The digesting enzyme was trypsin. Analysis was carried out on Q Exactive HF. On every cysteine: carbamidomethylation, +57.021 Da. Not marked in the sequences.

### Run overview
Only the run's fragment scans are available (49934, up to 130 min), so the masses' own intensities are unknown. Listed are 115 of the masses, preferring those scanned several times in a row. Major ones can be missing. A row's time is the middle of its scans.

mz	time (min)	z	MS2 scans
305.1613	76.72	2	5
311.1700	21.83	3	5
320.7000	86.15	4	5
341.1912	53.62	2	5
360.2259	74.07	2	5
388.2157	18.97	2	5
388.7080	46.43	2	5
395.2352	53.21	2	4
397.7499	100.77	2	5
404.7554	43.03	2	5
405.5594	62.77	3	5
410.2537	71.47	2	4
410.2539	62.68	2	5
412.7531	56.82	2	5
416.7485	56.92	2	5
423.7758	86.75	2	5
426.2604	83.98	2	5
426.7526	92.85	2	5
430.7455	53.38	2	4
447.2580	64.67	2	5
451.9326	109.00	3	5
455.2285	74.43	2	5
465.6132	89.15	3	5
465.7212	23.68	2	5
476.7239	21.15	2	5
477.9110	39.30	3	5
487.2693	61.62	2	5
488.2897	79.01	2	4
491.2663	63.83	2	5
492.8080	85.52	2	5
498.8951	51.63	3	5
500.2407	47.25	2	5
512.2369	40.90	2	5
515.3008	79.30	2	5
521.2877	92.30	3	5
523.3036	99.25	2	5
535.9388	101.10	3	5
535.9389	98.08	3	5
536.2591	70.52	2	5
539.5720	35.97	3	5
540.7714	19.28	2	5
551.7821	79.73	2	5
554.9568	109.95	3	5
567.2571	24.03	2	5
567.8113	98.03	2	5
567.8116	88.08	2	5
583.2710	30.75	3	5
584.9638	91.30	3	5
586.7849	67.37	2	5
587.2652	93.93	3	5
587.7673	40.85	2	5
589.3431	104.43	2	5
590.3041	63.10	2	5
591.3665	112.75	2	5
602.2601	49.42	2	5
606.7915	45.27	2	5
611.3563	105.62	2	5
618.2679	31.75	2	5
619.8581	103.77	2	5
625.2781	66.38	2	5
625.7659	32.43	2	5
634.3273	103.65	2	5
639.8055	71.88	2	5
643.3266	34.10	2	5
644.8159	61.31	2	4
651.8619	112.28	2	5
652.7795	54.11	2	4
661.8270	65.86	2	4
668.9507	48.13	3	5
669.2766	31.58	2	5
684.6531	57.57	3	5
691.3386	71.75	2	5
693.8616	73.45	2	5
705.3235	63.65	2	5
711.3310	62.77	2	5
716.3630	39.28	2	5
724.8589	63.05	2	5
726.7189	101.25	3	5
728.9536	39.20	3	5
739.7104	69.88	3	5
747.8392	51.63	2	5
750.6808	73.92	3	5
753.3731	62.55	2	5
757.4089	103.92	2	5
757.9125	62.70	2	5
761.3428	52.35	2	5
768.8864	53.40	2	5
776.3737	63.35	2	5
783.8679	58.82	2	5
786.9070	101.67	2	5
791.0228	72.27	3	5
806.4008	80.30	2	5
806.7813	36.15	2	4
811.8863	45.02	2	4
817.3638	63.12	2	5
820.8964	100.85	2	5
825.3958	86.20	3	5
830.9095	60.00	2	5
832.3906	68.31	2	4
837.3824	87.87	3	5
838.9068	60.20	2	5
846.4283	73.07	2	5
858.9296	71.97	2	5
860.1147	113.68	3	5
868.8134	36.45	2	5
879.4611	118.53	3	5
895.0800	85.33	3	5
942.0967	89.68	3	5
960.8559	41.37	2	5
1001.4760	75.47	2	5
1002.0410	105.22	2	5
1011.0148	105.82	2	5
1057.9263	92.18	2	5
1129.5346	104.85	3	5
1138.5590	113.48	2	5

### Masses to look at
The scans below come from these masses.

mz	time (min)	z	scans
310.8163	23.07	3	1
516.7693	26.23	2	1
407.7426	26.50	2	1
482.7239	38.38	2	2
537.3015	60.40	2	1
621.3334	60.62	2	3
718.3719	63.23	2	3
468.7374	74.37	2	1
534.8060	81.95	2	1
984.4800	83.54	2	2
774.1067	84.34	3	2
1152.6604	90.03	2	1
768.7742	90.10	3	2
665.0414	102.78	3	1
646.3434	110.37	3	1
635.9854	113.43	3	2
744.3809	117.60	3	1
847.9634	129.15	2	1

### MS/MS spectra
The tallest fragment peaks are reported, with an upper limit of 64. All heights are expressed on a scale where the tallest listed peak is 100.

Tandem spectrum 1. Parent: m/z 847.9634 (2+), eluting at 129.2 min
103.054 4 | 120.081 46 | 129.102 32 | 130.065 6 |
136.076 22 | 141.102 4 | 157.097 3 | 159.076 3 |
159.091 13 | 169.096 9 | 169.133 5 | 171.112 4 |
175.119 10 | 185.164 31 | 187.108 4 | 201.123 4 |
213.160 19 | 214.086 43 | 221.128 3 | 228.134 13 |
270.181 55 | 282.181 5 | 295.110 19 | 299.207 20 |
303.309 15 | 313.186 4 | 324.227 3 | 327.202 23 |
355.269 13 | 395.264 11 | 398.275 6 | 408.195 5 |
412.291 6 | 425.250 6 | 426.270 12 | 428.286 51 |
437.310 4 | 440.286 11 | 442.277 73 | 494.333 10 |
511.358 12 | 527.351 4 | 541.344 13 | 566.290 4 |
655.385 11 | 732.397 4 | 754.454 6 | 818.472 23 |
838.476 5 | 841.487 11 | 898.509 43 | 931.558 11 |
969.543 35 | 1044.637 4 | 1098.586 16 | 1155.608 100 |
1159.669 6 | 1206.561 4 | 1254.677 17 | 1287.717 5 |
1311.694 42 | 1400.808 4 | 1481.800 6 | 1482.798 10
Fragment matches: 428.286 -> y(4) | 527.351 -> y(5) +V | 818.472 -> y(8) +GSF | 931.558 -> y(9) +L | 1044.637 -> y(10) +L | 1159.669 -> y(11) +D | 1287.717 -> y(12) +Q | 1400.808 -> y(13) +L | 295.110 -> b(2) +FM(ox) | 408.195 -> b(3) +L | 129.102 -> y(1)-H2O | 120.081 -> Imm-F
Assignment: FM(ox)LQDLLGSFVPALK
Assignment confidence: near certain

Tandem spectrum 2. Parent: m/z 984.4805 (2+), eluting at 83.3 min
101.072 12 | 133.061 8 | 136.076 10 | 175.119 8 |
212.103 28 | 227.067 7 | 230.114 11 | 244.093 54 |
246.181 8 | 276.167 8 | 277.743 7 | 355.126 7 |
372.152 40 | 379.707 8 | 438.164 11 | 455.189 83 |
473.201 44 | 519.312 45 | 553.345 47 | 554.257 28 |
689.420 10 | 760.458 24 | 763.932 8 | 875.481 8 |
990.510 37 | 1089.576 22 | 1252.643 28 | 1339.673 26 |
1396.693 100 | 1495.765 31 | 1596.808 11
Fragment matches: 246.181 -> y(2) +VK | 519.312 -> y(5) +TTA | 689.420 -> y(7) +GI | 760.458 -> y(8) +A | 875.481 -> y(9) +D | 990.510 -> y(10) +D | 1089.576 -> y(11) +V | 1252.643 -> y(12) +Y | 1339.673 -> y(13) +S | 1396.693 -> y(14) +G | 1495.765 -> y(15) +V | 1596.808 -> y(16) +T | 244.093 -> b(2) +DQ | 372.152 -> b(3) +Q | 473.201 -> b(4) +T | 227.067 -> b(2)-NH3 | 355.126 -> b(3)-NH3 | 455.189 -> b(4)-H2O | 554.257 -> b(5)-H2O | 212.103 -> QT-H2O internal | 230.114 -> QT internal | 101.072 -> Imm-Q | 136.076 -> Imm-Y
Assignment: DQQTVGSYVDDAGITTAVK
Assignment confidence: near certain

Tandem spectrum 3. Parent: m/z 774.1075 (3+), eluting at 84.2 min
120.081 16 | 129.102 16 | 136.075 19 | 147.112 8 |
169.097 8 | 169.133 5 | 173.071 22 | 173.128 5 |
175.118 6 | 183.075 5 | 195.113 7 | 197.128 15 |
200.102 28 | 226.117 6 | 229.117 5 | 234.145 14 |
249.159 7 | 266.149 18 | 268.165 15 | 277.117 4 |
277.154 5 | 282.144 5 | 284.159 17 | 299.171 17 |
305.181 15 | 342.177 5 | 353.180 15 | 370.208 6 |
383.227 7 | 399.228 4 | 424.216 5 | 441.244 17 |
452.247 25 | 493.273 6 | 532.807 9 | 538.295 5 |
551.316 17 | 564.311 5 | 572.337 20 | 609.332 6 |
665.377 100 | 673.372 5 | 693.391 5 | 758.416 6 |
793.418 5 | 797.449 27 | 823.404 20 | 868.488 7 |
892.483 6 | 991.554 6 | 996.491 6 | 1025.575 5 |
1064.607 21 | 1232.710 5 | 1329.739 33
Fragment matches: 147.112 -> y(1) +K | 234.145 -> y(2) +S | 305.181 -> y(3) +A | 572.337 -> y(6) +PAV | 797.449 -> y(8) +PQ | 399.228 -> y(8)(2+) | 868.488 -> y(9) +A | 1064.607 -> y(11) +PV | 532.807 -> y(11)(2+) | 1329.739 -> y(14) +PPA | 665.377 -> y(14)(2+) | 200.102 -> b(2) +AQ | 299.171 -> b(3) +V | 370.208 -> b(4) +A | 441.244 -> b(5) +A | 538.295 -> b(6) +P | 609.332 -> b(7) +A | 793.418 -> b(9) +P(ox)A | 892.483 -> b(10) +V | 991.554 -> b(11) +V | 129.102 -> y(1)-H2O | 183.075 -> b(2)-NH3 | 282.144 -> b(3)-NH3 | 353.180 -> b(4)-NH3 | 424.216 -> b(5)-NH3 | 169.097 -> AP internal | 169.133 -> VP-CO internal | 195.113 -> PP internal | 197.128 -> VP internal | 226.117 -> PQ internal | 266.149 -> PPA internal | 268.165 -> APV internal | 284.159 -> P(ox)AV internal | 383.227 -> P(ox)AVV internal | 452.247 -> PAP(ox)AV internal | 493.273 -> PVAPQ internal | 551.316 -> PAP(ox)AVV internal | 564.311 -> PQPAVA internal
Assignment: AQVAAPAP(ox)AVVPPAPVAPQPAVASK
Assignment confidence: likely

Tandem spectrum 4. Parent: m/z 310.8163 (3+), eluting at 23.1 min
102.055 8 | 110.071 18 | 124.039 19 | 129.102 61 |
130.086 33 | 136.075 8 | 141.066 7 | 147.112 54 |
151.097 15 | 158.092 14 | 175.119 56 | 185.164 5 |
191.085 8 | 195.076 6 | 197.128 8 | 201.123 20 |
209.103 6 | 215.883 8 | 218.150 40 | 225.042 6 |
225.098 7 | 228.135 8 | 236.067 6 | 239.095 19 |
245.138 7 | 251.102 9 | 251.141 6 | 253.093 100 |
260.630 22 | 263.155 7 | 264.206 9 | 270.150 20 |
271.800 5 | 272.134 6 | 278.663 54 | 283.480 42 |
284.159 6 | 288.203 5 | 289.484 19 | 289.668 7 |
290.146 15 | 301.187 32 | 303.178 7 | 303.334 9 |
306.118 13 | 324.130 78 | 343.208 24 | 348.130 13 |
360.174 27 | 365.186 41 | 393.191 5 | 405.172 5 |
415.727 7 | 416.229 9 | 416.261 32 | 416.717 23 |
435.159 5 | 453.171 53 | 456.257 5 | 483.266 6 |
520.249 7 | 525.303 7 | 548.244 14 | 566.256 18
Fragment matches: 147.112 -> y(1) +K | 218.150 -> y(2) +A | 365.186 -> y(3) +M(ox) | 253.093 -> b(2) +DH | 324.130 -> b(3) +A | 453.171 -> b(4) +E | 566.256 -> b(5) +L | 129.102 -> y(1)-H2O | 130.086 -> y(1)-NH3 | 201.123 -> y(2)-NH3 | 301.187 -> y(3)-CH4SO | 306.118 -> b(3)-H2O | 435.159 -> b(4)-H2O | 548.244 -> b(5)-H2O | 225.098 -> a(2) | 289.484 -> precursor-CH4SO(3+) | 209.103 -> HA internal | 102.055 -> Imm-E | 110.071 -> Imm-H
Assignment: DHAELM(ox)AK
Assignment confidence: near certain

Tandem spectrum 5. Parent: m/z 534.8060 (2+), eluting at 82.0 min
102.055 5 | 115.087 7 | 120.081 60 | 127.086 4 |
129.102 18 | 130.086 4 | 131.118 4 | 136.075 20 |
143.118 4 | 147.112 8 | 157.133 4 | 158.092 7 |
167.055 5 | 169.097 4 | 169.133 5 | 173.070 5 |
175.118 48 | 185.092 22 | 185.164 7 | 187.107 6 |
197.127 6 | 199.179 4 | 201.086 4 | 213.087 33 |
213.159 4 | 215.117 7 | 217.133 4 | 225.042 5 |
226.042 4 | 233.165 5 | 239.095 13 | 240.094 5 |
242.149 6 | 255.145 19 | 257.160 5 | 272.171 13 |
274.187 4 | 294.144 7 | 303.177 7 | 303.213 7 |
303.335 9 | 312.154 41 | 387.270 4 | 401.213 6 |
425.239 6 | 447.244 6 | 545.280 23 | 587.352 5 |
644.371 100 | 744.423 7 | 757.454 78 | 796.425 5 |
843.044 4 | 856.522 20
Fragment matches: 175.118 -> y(1) +R | 274.187 -> y(2) +V | 387.270 -> y(3) +L | 587.352 -> y(5) +AE | 644.371 -> y(6) +G | 757.454 -> y(7) +L | 856.522 -> y(8) +V | 213.087 -> b(2) +DP | 312.154 -> b(3) +V | 425.239 -> b(4) +L | 158.092 -> y(1)-NH3 | 257.160 -> y(2)-NH3 | 294.144 -> b(3)-H2O | 185.092 -> a(2) | 169.133 -> PV-CO internal | 185.164 -> VL-CO internal | 197.127 -> PV internal | 201.086 -> AE internal | 213.159 -> VL internal | 242.149 -> LGA internal | 102.055 -> Imm-E
Assignment: DPVLGAELVR
Assignment confidence: near certain

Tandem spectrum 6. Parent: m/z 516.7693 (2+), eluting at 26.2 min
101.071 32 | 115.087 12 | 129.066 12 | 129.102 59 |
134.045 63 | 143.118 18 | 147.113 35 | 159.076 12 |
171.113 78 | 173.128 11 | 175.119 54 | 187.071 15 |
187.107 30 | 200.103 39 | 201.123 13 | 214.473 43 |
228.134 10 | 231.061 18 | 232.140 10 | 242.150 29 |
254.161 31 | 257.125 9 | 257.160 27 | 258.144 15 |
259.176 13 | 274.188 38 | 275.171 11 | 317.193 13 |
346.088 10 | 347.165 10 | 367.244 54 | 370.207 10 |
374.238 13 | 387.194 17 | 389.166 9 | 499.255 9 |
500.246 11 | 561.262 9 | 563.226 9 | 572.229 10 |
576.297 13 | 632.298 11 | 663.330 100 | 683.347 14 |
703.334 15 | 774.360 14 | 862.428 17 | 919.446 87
Fragment matches: 147.113 -> y(1) +K | 275.171 -> y(2) +Q | 374.238 -> y(3) +V | 576.297 -> y(5) +SD | 663.330 -> y(6) +S | 862.428 -> y(8) +AQ | 919.446 -> y(9) +G | 171.113 -> b(2) +LG | 242.150 -> b(3) +A | 370.207 -> b(4) +Q | 129.102 -> y(1)-H2O | 257.160 -> y(2)-H2O | 258.144 -> y(2)-NH3 | 774.360 -> y(7)-NH3 | 387.194 -> y(7)-H2O(2+) | 143.118 -> a(2) | 257.125 -> GAQ internal | 389.166 -> SSDV internal | 101.071 -> Imm-Q
Assignment: LGAQSSDVQK
Assignment confidence: near certain
Probably co-isolated: AAGEAAVDGDR (2+, m/z 516.24): 175.119 -> y(1) | 200.103 -> b(3) | 347.165 -> y(3) | 561.262 -> y(5) | 632.298 -> y(6) | 703.334 -> y(7)

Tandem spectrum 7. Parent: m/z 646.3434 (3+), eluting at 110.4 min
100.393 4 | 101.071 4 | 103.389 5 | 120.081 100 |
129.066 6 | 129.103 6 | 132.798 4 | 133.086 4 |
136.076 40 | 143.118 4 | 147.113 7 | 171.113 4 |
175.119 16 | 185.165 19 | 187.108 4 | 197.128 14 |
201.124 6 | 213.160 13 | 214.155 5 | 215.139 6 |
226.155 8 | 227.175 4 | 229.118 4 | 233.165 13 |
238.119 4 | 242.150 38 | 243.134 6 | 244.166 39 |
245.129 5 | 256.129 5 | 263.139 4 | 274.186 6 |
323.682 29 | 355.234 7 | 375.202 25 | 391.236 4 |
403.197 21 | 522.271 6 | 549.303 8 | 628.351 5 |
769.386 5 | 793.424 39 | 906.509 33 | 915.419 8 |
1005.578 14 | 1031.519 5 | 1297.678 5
Fragment matches: 147.113 -> y(1) +K | 244.166 -> y(2) +P | 391.236 -> y(3) +F | 549.303 -> y(5) +TG | 323.682 -> y(6)(2+) +P | 793.424 -> y(7) +F | 906.509 -> y(8) +L | 1005.578 -> y(9) +V | 1297.678 -> y(11) +EY | 129.066 -> b(2) +GA | 242.150 -> b(3) +L | 355.234 -> b(4) +L | 769.386 -> b(8) | 1031.519 -> b(10) +YV | 129.103 -> y(1)-H2O | 226.155 -> y(2)-H2O | 628.351 -> y(6)-H2O | 915.419 -> b(9)-NH3 | 101.071 -> a(2) | 214.155 -> a(3) | 143.118 -> LG-CO internal | 171.113 -> LG internal | 185.165 -> VL-CO internal | 213.160 -> VL internal | 227.175 -> LL internal | 238.119 -> PTG-H2O internal | 245.129 -> FP internal | 256.129 -> PTG internal | 263.139 -> YV internal | 403.197 -> FPTG internal | 120.081 -> Imm-F | 136.076 -> Imm-Y
Assignment: GALLGNNEYVLFPTGFPK
Assignment confidence: likely

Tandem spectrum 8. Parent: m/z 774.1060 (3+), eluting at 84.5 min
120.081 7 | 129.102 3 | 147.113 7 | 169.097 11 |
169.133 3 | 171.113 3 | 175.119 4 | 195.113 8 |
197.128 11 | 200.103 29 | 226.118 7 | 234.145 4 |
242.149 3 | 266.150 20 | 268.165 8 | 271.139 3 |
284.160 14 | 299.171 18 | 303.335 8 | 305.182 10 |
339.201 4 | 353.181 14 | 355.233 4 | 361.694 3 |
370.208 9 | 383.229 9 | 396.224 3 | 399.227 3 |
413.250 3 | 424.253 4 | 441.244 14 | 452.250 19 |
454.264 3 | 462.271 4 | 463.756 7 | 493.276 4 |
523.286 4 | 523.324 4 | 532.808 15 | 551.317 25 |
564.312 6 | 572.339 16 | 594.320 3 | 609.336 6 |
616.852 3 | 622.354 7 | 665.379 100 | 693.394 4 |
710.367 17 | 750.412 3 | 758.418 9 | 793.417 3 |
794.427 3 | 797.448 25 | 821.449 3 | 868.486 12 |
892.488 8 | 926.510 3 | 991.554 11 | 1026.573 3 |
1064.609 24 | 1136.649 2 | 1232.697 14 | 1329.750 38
Fragment matches: 147.113 -> y(1) +K | 234.145 -> y(2) +S | 305.182 -> y(3) +A | 572.339 -> y(6) +PAV | 797.448 -> y(8) +PQ | 399.227 -> y(8)(2+) | 868.486 -> y(9) +A | 1064.609 -> y(11) +PV | 532.808 -> y(11)(2+) | 1232.697 -> y(13) +PA | 616.852 -> y(13)(2+) | 1329.750 -> y(14) +P | 665.379 -> y(14)(2+) | 200.103 -> b(2) +AQ | 299.171 -> b(3) +V | 370.208 -> b(4) +A | 441.244 -> b(5) +A | 609.336 -> b(7) +PA | 793.417 -> b(9) +P(ox)A | 892.488 -> b(10) +V | 991.554 -> b(11) +V | 129.102 -> y(1)-H2O | 353.181 -> b(4)-NH3 | 413.250 -> a(5) | 169.097 -> AP internal | 169.133 -> VP-CO internal | 171.113 -> VA internal | 195.113 -> PP internal | 197.128 -> VP internal | 226.118 -> PQ internal | 242.149 -> VAA internal | 266.150 -> PPA internal | 268.165 -> APV internal | 284.160 -> P(ox)AV internal | 339.201 -> VAAP internal | 383.229 -> P(ox)AVV internal | 396.224 -> VAPQ internal | 452.250 -> PAP(ox)AV internal | 462.271 -> PPAPV internal | 493.276 -> PVAPQ internal | 551.317 -> PAP(ox)AVV internal | 564.312 -> PQPAVA internal
Assignment: AQVAAPAP(ox)AVVPPAPVAPQPAVASK
Assignment confidence: likely

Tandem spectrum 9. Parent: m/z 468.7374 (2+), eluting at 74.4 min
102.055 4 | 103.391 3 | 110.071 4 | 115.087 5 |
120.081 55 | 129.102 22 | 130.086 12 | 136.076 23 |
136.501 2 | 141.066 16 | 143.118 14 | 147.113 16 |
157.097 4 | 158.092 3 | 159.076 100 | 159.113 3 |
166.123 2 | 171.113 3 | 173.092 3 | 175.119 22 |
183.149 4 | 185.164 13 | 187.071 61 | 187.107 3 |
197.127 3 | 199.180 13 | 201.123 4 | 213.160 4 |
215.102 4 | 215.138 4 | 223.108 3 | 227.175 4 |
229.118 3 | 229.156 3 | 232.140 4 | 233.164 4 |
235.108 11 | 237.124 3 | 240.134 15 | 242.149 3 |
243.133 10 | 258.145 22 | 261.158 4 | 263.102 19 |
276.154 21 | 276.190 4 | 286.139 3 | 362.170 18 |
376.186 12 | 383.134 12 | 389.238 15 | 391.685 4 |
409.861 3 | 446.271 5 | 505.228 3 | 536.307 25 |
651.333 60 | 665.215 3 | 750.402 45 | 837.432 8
Fragment matches: 147.113 -> y(1) +K | 276.154 -> y(2) +E | 389.238 -> y(3) +L | 536.307 -> y(4) +F | 651.333 -> y(5) +D | 750.402 -> y(6) +V | 187.071 -> b(2) +DA | 286.139 -> b(3) +V | 129.102 -> y(1)-H2O | 130.086 -> y(1)-NH3 | 159.076 -> a(2) | 258.145 -> a(3) | 143.118 -> AV-CO internal | 171.113 -> AV internal | 187.107 -> VD-CO internal | 215.102 -> VD internal | 215.138 -> LE-CO internal | 233.164 -> FL-CO internal | 235.108 -> DF-CO internal | 243.133 -> LE internal | 261.158 -> FL internal | 263.102 -> DF internal | 362.170 -> VDF internal | 376.186 -> DFL internal | 505.228 -> DFLE internal | 102.055 -> Imm-E | 120.081 -> Imm-F
Assignment: DAVDFLEK
Assignment confidence: near certain

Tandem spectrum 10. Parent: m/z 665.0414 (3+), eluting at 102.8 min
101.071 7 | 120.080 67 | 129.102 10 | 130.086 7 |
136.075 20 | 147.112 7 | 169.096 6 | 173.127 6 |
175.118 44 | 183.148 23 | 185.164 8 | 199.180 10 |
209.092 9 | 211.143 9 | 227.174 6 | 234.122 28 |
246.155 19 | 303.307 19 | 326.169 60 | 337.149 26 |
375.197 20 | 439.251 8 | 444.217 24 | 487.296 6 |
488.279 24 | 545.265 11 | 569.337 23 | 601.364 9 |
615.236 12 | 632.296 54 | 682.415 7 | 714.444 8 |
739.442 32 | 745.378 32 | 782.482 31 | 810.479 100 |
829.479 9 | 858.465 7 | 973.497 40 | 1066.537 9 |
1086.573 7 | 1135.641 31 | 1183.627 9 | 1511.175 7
Fragment matches: 175.118 -> y(1) +R | 444.217 -> y(4) +GPD | 545.265 -> y(5) +T | 632.296 -> y(6) +S | 745.378 -> y(7) +I | 858.465 -> y(8) +I | 973.497 -> y(9) +D | 1086.573 -> y(10) +I | 1183.627 -> y(11) +P | 569.337 -> b(5) | 682.415 -> b(6) +I | 739.442 -> b(7) +G | 810.479 -> b(8) +A | 1135.641 -> b(11) +PID | 120.080 -> b(2)-NH3(2+) | 782.482 -> a(8) | 169.096 -> AP internal | 183.148 -> PI-CO internal | 199.180 -> LI-CO internal | 211.143 -> PI internal | 227.174 -> LI internal | 326.169 -> PID internal | 439.251 -> PIDI internal
Assignment: RVEALIGAPIDIISTGPDR
Assignment confidence: near certain

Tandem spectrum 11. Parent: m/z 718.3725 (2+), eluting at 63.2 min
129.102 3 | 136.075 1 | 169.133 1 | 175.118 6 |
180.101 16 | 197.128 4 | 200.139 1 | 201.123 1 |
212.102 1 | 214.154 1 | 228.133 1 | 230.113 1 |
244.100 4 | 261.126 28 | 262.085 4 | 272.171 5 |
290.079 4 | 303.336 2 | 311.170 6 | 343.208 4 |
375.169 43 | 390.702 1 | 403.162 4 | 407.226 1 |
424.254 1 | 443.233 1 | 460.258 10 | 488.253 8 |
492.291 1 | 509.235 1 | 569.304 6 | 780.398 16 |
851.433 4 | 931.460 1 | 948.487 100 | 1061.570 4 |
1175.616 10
Fragment matches: 175.118 -> y(1) +R | 272.171 -> y(2) +P | 343.208 -> y(3) +A | 569.304 -> y(5) +PE | 780.398 -> y(7) +PN | 390.702 -> y(7)(2+) | 851.433 -> y(8) +A | 948.487 -> y(9) +P | 1061.570 -> y(10) +L | 1175.616 -> y(11) +N | 261.126 -> b(2) +LM(ox) | 375.169 -> b(3) +N | 488.253 -> b(4) +L | 931.460 -> y(9)-NH3 | 197.128 -> b(2)-CH4SO | 311.170 -> b(3)-CH4SO | 424.254 -> b(4)-CH4SO | 460.258 -> a(4) | 200.139 -> NL-CO internal | 212.102 -> PN internal | 228.133 -> NL internal | 262.085 -> M(ox)N internal | 509.235 -> PNPEA internal
Assignment: LM(ox)NLPAPNPEAPR
Assignment confidence: near certain

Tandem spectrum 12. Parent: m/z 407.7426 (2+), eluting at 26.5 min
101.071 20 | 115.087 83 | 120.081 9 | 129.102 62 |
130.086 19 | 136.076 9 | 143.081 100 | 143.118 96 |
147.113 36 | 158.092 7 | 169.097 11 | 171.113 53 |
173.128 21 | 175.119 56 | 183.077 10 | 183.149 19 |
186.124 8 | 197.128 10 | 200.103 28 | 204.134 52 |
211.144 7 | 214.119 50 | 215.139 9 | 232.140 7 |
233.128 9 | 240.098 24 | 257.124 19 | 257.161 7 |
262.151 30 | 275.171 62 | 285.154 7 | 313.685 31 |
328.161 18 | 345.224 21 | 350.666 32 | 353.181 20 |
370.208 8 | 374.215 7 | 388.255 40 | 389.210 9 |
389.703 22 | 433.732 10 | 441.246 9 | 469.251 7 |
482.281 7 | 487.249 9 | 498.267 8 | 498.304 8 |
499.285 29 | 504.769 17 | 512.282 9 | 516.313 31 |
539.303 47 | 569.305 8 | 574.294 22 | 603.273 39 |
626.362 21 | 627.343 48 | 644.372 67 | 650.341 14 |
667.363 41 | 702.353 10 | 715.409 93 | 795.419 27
Fragment matches: 147.113 -> y(1) +K | 204.134 -> y(2) +G | 275.171 -> y(3) +A | 388.255 -> y(4) +L | 516.313 -> y(5) +Q | 644.372 -> y(6) +Q | 715.409 -> y(7) +A | 171.113 -> b(2) +VA | 129.102 -> y(1)-H2O | 130.086 -> y(1)-NH3 | 186.124 -> y(2)-H2O | 257.161 -> y(3)-H2O | 499.285 -> y(5)-NH3 | 627.343 -> y(6)-NH3 | 143.118 -> a(2) | 328.161 -> AQQ internal | 370.208 -> QQL internal | 441.246 -> AQQL internal | 101.071 -> Imm-Q
Assignment: VAQQLAGK
Assignment confidence: near certain

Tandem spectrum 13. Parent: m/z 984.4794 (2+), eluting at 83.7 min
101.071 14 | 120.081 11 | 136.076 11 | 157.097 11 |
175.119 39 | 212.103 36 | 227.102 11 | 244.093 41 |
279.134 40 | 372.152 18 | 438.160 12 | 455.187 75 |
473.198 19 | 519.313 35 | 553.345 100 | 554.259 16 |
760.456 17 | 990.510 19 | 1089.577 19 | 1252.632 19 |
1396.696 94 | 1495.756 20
The same precursor as scan 2 and at about the same time. Recurring here: that scan's b(4), y(5), y(8), y(10), y(11), y(12), y(14) and y(15).
Fragment matches: 519.313 -> y(5) | 760.456 -> y(8) +AGI | 990.510 -> y(10) +DD | 1089.577 -> y(11) +V | 1252.632 -> y(12) +Y | 1396.696 -> y(14) +GS | 1495.756 -> y(15) +V | 244.093 -> b(2) +DQ | 372.152 -> b(3) +Q | 473.198 -> b(4) +T | 455.187 -> b(4)-H2O | 554.259 -> b(5)-H2O | 157.097 -> VG internal | 101.071 -> Imm-Q | 136.076 -> Imm-Y
Assignment: DQQTVGSYVDDAGITTAVK
Assignment confidence: near certain

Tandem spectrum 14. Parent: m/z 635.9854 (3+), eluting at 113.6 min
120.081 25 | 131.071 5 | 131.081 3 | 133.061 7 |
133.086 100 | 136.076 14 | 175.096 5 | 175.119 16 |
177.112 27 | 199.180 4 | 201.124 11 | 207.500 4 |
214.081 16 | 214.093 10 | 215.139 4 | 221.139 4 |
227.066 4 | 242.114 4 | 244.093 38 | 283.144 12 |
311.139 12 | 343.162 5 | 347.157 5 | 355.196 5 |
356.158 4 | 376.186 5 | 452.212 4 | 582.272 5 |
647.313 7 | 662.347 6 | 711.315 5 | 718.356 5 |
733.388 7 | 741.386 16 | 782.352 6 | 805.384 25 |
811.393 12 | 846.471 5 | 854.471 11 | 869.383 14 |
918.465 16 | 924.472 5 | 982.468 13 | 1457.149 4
Fragment matches: 175.119 -> y(1) +R | 582.272 -> y(4) +M(ox)M(ox)L | 711.315 -> y(5) +E | 356.158 -> y(5)(2+) | 782.352 -> y(6) +A | 869.383 -> y(7) +S | 982.468 -> y(8) +L | 244.093 -> b(2) +DQ | 343.162 -> b(3) +V | 811.393 -> b(8) | 924.472 -> b(9) +I | 647.313 -> y(5)-CH4SO | 347.157 -> y(5)-H2O(2+) | 718.356 -> y(6)-CH4SO | 805.384 -> y(7)-CH4SO | 918.465 -> y(8)-CH4SO | 227.066 -> b(2)-NH3 | 242.114 -> PGS internal | 355.196 -> PGSL internal
Assignment: DQVNPGSLILSAEM(ox)M(ox)LR
Assignment confidence: near certain

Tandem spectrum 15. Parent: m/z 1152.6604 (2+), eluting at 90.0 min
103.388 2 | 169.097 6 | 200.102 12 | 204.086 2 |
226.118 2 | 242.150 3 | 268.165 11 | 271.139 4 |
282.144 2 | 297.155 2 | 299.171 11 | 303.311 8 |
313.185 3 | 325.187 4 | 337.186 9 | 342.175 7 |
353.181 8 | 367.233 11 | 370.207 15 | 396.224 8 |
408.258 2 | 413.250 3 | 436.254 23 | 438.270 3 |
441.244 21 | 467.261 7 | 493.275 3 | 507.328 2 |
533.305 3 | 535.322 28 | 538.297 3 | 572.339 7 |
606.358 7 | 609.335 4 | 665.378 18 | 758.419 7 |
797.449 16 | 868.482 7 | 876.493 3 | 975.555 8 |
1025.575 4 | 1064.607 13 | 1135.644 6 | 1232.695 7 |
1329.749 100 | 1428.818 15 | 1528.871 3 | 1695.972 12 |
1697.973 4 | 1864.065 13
Fragment matches: 572.339 -> y(6) | 797.449 -> y(8) +PQ | 868.482 -> y(9) +A | 1064.607 -> y(11) +PV | 1135.644 -> y(12) +A | 1232.695 -> y(13) +P | 1329.749 -> y(14) +P | 665.378 -> y(14)(2+) | 1428.818 -> y(15) +V | 1695.972 -> y(18) +PAV | 1864.065 -> y(20) +PA | 200.102 -> b(2) +AQ | 299.171 -> b(3) +V | 370.207 -> b(4) +A | 441.244 -> b(5) +A | 538.297 -> b(6) +P | 609.335 -> b(7) +A | 876.493 -> b(10) +PAV | 975.555 -> b(11) +V | 282.144 -> b(3)-NH3 | 353.181 -> b(4)-NH3 | 413.250 -> a(5) | 169.097 -> AP internal | 226.118 -> PQ internal | 242.150 -> VAA internal | 268.165 -> PAV internal | 297.155 -> APQ internal | 337.186 -> APAP internal | 367.233 -> PAVV internal | 396.224 -> VAPQ internal | 436.254 -> PAPAV internal | 493.275 -> PVAPQ internal | 533.305 -> PPAPVA internal | 535.322 -> PAPAVV internal
Assignment: AQVAAPAPAVVPPAPVAPQPAVASK
Assignment confidence: near certain

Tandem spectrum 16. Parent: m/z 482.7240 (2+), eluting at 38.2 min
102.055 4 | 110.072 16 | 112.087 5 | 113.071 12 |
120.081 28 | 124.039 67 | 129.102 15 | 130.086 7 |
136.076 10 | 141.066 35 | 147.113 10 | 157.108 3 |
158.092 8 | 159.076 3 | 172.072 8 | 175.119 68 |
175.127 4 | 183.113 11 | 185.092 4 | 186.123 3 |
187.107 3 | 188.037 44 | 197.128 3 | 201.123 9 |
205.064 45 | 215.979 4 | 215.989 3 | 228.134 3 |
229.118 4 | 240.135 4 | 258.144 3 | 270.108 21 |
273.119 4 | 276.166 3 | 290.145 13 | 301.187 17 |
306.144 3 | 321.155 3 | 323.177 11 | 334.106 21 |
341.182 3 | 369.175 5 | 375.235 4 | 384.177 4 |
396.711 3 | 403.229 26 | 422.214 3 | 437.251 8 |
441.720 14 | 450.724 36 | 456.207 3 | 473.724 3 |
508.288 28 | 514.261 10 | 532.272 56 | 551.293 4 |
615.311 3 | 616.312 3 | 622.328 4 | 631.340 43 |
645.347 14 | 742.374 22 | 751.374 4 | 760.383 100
Fragment matches: 175.119 -> y(1) +R | 290.145 -> y(2) +D | 403.229 -> y(3) +I | 532.272 -> y(4) +E | 631.340 -> y(5) +V | 760.383 -> y(6) +E | 205.064 -> b(2) +GM(ox) | 334.106 -> b(3) +E | 157.108 -> y(1)-H2O | 158.092 -> y(1)-NH3 | 273.119 -> y(2)-NH3 | 514.261 -> y(4)-H2O | 742.374 -> y(6)-H2O | 141.066 -> b(2)-CH4SO | 270.108 -> b(3)-CH4SO | 369.175 -> b(4)-CH4SO | 450.724 -> precursor-CH4SO(2+) | 201.123 -> EV-CO internal | 229.118 -> EV internal | 102.055 -> Imm-E | 112.087 -> Imm-R-NH3
Assignment: GM(ox)EVEIDR
Assignment confidence: near certain

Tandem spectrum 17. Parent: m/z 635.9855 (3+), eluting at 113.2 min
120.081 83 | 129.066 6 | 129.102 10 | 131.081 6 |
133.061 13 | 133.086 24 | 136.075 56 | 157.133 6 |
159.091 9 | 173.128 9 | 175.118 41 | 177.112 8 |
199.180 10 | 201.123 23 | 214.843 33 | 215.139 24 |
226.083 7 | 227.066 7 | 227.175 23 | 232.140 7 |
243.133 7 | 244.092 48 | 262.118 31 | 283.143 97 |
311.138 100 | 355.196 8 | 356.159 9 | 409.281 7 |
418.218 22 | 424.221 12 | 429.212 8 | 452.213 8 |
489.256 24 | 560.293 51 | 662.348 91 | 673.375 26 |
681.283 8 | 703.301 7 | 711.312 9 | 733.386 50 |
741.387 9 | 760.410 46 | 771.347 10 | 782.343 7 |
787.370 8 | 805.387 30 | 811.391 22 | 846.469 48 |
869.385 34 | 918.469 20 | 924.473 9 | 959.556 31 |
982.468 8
Same precursor as scan 14 and at about the same time. Recurring here: that scan's b(8), b(9), y(1), y(5), y(5)(2+), y(6), y(7) and y(8).
Fragment matches: 175.118 -> y(1) +R | 711.312 -> y(5) | 356.159 -> y(5)(2+) | 782.343 -> y(6) +A | 869.385 -> y(7) +S | 982.468 -> y(8) +L | 244.092 -> b(2) +DQ | 811.391 -> b(8) | 924.473 -> b(9) +I | 805.387 -> y(7)-CH4SO | 918.469 -> y(8)-CH4SO | 226.083 -> b(2)-H2O | 227.066 -> b(2)-NH3 | 681.283 -> b(7)-NH3
Assignment: DQVNPGSLILSAEM(ox)M(ox)LR
Assignment confidence: very likely

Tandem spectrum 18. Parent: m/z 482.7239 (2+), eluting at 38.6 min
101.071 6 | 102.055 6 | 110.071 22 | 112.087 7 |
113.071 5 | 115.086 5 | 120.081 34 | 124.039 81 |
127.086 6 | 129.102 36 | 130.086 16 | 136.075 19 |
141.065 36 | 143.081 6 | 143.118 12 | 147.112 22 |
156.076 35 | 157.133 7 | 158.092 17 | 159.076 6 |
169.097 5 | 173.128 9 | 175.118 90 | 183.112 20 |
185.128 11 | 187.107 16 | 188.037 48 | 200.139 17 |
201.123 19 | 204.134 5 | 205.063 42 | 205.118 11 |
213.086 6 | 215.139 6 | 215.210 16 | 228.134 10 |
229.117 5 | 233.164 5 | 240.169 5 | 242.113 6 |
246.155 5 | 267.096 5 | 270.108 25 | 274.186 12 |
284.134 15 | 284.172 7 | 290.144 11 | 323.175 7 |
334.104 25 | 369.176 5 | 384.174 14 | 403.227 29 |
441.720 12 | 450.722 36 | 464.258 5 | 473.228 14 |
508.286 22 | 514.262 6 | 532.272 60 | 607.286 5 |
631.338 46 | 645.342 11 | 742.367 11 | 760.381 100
Same precursor as scan 16 and at about the same time. Shared peaks include that scan's b(2), b(3), y(1), y(2), y(3), y(4), y(5) and y(6).
Fragment matches: 175.118 -> y(1) +R | 290.144 -> y(2) +D | 403.227 -> y(3) +I | 532.272 -> y(4) +E | 631.338 -> y(5) +V | 760.381 -> y(6) +E | 205.063 -> b(2) +GM(ox) | 334.104 -> b(3) +E | 158.092 -> y(1)-NH3 | 514.262 -> y(4)-H2O | 742.367 -> y(6)-H2O | 141.065 -> b(2)-CH4SO | 270.108 -> b(3)-CH4SO | 369.176 -> b(4)-CH4SO | 450.722 -> precursor-CH4SO(2+) | 102.055 -> Imm-E | 112.087 -> Imm-R-NH3
Assignment: GM(ox)EVEIDR
Assignment confidence: near certain

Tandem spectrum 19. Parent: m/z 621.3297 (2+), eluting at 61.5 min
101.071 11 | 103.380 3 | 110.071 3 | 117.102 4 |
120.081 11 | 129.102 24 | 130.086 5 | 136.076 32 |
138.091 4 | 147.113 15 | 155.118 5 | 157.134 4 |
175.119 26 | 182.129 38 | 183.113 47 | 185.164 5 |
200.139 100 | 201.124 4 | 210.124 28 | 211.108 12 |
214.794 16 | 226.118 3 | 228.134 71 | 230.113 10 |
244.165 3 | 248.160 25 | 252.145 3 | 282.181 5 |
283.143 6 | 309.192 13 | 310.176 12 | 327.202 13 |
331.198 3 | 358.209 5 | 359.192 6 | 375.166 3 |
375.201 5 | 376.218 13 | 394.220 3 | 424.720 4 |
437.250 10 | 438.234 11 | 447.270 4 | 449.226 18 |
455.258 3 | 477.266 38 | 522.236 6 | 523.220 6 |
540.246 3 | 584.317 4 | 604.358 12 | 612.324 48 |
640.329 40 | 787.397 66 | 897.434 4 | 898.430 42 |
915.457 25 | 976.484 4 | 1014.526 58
Fragment matches: 147.113 -> y(1) +K | 248.160 -> y(2) +T | 376.218 -> y(3) +Q | 477.266 -> y(4) +T | 640.329 -> y(5) +Y | 787.397 -> y(6) +F | 915.457 -> y(7) +Q | 1014.526 -> y(8) +V | 228.134 -> b(2) +QV | 327.202 -> b(3) +V | 455.258 -> b(4) +Q | 129.102 -> y(1)-H2O | 130.086 -> y(1)-NH3 | 358.209 -> y(3)-H2O | 359.192 -> y(3)-NH3 | 898.430 -> y(7)-NH3 | 449.226 -> y(7)-H2O(2+) | 210.124 -> b(2)-H2O | 211.108 -> b(2)-NH3 | 309.192 -> b(3)-H2O | 310.176 -> b(3)-NH3 | 437.250 -> b(4)-H2O | 438.234 -> b(4)-NH3 | 584.317 -> b(5)-H2O | 976.484 -> b(8)-H2O | 101.071 -> a(1) | 200.139 -> a(2) | 612.324 -> precursor-H2O(2+) | 230.113 -> TQ internal | 375.201 -> VQF internal | 540.246 -> QFYT internal | 120.081 -> Imm-F | 136.076 -> Imm-Y
Assignment: QVVQFYTQTK
Assignment confidence: near certain

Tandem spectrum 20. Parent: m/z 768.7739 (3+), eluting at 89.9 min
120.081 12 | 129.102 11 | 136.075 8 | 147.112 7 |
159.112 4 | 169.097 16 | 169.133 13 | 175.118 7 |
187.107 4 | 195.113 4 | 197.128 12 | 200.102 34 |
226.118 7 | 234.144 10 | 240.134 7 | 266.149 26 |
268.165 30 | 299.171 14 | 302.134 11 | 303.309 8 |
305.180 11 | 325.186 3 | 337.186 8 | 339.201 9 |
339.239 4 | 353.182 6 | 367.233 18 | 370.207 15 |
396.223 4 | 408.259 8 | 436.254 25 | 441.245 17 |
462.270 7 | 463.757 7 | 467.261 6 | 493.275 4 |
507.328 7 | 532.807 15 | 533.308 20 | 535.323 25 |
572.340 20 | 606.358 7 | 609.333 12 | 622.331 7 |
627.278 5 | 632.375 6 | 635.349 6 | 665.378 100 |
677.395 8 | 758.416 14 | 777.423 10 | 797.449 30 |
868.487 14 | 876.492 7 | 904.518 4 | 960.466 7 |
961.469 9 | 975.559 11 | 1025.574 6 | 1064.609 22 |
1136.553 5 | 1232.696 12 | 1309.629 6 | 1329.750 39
The same neutral mass as scan 15, in a different charge state and at about the same time. Shared peaks include scan 15's b(11), y(6), y(8), y(9), y(11), y(13), y(14) and y(14)(2+).
Fragment matches: 147.112 -> y(1) +K | 234.144 -> y(2) +S | 305.180 -> y(3) +A | 572.340 -> y(6) +PAV | 797.449 -> y(8) +PQ | 868.487 -> y(9) +A | 1064.609 -> y(11) +PV | 532.807 -> y(11)(2+) | 1232.696 -> y(13) +PA | 1329.750 -> y(14) +P | 665.378 -> y(14)(2+) | 200.102 -> b(2) +AQ | 299.171 -> b(3) +V | 370.207 -> b(4) +A | 441.245 -> b(5) +A | 609.333 -> b(7) +PA | 777.423 -> b(9) +PA | 876.492 -> b(10) +V | 975.559 -> b(11) +V | 129.102 -> y(1)-H2O | 353.182 -> b(4)-NH3 | 169.097 -> AP internal | 169.133 -> VP-CO internal | 195.113 -> PP internal | 197.128 -> VP internal | 226.118 -> PQ internal | 240.134 -> AAP internal | 266.149 -> PAP internal | 268.165 -> PAV internal | 337.186 -> APAP internal | 339.201 -> VAAP internal | 367.233 -> PAVV internal | 396.223 -> VAPQ internal | 436.254 -> PAPAV internal | 462.270 -> PPAPV internal | 493.275 -> PVAPQ internal | 533.308 -> PPAPVA internal | 535.323 -> PAPAVV internal
Assignment: AQVAAPAPAVVPPAPVAPQPAVASK
Assignment confidence: near certain

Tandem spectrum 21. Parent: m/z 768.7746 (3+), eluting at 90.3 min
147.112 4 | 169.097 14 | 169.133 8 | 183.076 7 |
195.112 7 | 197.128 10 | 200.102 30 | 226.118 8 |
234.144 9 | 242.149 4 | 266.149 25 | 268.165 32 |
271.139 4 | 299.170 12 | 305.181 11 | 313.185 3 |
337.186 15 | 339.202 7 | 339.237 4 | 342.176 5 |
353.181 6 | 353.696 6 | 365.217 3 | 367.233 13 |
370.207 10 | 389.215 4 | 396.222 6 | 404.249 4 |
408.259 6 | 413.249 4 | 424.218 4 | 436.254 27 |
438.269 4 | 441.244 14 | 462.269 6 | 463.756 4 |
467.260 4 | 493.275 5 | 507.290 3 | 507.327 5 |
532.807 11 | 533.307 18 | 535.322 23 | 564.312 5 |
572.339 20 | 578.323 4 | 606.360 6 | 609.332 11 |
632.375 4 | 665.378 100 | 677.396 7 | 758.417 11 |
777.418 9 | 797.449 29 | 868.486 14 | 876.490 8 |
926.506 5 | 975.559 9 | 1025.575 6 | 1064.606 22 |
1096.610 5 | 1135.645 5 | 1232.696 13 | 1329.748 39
The same precursor as scan 20 and at about the same time. Recurring here: scan 20's y(6), y(8), y(9), y(11), y(11)(2+), y(13), y(14) and y(14)(2+).
Fragment matches: 147.112 -> y(1) +K | 234.144 -> y(2) +S | 305.181 -> y(3) +A | 404.249 -> y(4) +V | 572.339 -> y(6) +PA | 797.449 -> y(8) +PQ | 868.486 -> y(9) +A | 1064.606 -> y(11) +PV | 532.807 -> y(11)(2+) | 1135.645 -> y(12) +A | 1232.696 -> y(13) +P | 1329.748 -> y(14) +P | 665.378 -> y(14)(2+) | 200.102 -> b(2) +AQ | 299.170 -> b(3) +V | 370.207 -> b(4) +A | 441.244 -> b(5) +A | 609.332 -> b(7) +PA | 777.418 -> b(9) +PA | 876.490 -> b(10) +V | 975.559 -> b(11) +V | 183.076 -> b(2)-NH3 | 353.181 -> b(4)-NH3 | 424.218 -> b(5)-NH3 | 413.249 -> a(5) | 169.097 -> AP internal | 169.133 -> VP-CO internal | 195.112 -> PP internal | 197.128 -> VP internal | 226.118 -> PQ internal | 242.149 -> VAA internal | 266.149 -> PAP internal | 268.165 -> PAV internal | 337.186 -> APAP internal | 339.202 -> VAAP internal | 365.217 -> VPPA internal | 367.233 -> PAVV internal | 396.222 -> VAPQ internal | 436.254 -> PAPAV internal | 462.269 -> PPAPV internal | 493.275 -> PVAPQ internal | 533.307 -> PPAPVA internal | 535.322 -> PAPAVV internal | 564.312 -> PQPAVA internal
Assignment: AQVAAPAPAVVPPAPVAPQPAVASK
Assignment confidence: near certain

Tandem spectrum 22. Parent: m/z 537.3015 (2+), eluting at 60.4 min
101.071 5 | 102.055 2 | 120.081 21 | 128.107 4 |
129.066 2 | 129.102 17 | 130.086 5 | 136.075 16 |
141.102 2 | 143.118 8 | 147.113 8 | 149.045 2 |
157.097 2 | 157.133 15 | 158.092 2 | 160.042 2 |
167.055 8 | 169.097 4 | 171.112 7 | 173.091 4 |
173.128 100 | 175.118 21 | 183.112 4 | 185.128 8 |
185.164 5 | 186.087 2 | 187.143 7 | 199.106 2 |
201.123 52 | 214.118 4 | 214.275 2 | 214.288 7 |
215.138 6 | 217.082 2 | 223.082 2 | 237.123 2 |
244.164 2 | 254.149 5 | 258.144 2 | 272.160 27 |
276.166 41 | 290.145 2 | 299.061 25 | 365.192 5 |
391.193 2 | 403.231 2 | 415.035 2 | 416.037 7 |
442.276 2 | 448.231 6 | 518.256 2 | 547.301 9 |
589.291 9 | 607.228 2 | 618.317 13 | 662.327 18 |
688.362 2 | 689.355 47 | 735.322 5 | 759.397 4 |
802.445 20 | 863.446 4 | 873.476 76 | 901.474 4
Fragment matches: 175.118 -> y(1) +R | 276.166 -> y(2) +T | 391.193 -> y(3) +D | 618.317 -> y(5) +NI | 689.355 -> y(6) +A | 802.445 -> y(7) +I | 873.476 -> y(8) +A | 201.123 -> b(2) +TV | 272.160 -> b(3) +A | 158.092 -> y(1)-NH3 | 183.112 -> b(2)-H2O | 254.149 -> b(3)-H2O | 173.128 -> a(2) | 244.164 -> a(3) | 143.118 -> VA-CO internal | 157.133 -> AI-CO internal | 171.112 -> VA internal | 185.128 -> AI internal | 186.087 -> AN internal | 217.082 -> DT internal
Assignment: TVAIANIDTR
Assignment confidence: near certain

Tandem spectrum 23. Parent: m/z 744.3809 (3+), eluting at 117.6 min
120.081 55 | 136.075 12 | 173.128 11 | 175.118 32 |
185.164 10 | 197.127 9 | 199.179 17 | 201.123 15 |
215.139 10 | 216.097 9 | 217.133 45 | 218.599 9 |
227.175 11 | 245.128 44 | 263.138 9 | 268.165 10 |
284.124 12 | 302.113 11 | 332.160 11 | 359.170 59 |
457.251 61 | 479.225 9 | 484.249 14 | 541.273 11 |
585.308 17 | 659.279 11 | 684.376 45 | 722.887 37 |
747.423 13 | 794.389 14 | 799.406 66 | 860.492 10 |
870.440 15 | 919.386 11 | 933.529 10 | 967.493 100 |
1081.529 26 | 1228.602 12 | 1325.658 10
Fragment matches: 175.118 -> y(1) +R | 457.251 -> y(4) +PNA | 585.308 -> y(5) +Q | 684.376 -> y(6) +V | 799.406 -> y(7) +D | 870.440 -> y(8) +A | 967.493 -> y(9) +P | 484.249 -> y(9)(2+) | 1081.529 -> y(10) +N | 541.273 -> y(10)(2+) | 1228.602 -> y(11) +F | 1325.658 -> y(12) +P | 216.097 -> b(2) +QS | 217.133 -> PF-CO internal | 245.128 -> PF internal | 284.124 -> PAD internal | 332.160 -> SPF internal | 359.170 -> PFN internal | 479.225 -> PFSF internal | 120.081 -> Imm-F
Assignment: QSPFSFVLPFNPADVQPNAR
Assignment confidence: near certain

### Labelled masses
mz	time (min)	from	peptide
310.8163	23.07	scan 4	DHAELM(ox)AK
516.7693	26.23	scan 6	LGAQSSDVQK
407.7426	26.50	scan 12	VAQQLAGK
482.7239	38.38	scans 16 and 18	GM(ox)EVEIDR
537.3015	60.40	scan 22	TVAIANIDTR
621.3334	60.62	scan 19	QVVQFYTQTK
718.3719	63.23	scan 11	LM(ox)NLPAPNPEAPR
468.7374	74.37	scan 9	DAVDFLEK
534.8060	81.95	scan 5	DPVLGAELVR
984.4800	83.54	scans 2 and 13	DQQTVGSYVDDAGITTAVK
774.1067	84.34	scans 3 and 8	AQVAAPAP(ox)AVVPPAPVAPQPAVASK (uncertain)
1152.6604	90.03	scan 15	AQVAAPAPAVVPPAPVAPQPAVASK
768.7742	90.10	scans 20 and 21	AQVAAPAPAVVPPAPVAPQPAVASK
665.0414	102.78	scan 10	RVEALIGAPIDIISTGPDR
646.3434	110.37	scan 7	GALLGNNEYVLFPTGFPK (uncertain)
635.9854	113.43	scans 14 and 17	DQVNPGSLILSAEM(ox)M(ox)LR
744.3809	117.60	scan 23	QSPFSFVLPFNPADVQPNAR
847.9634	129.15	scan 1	FM(ox)LQDLLGSFVPALK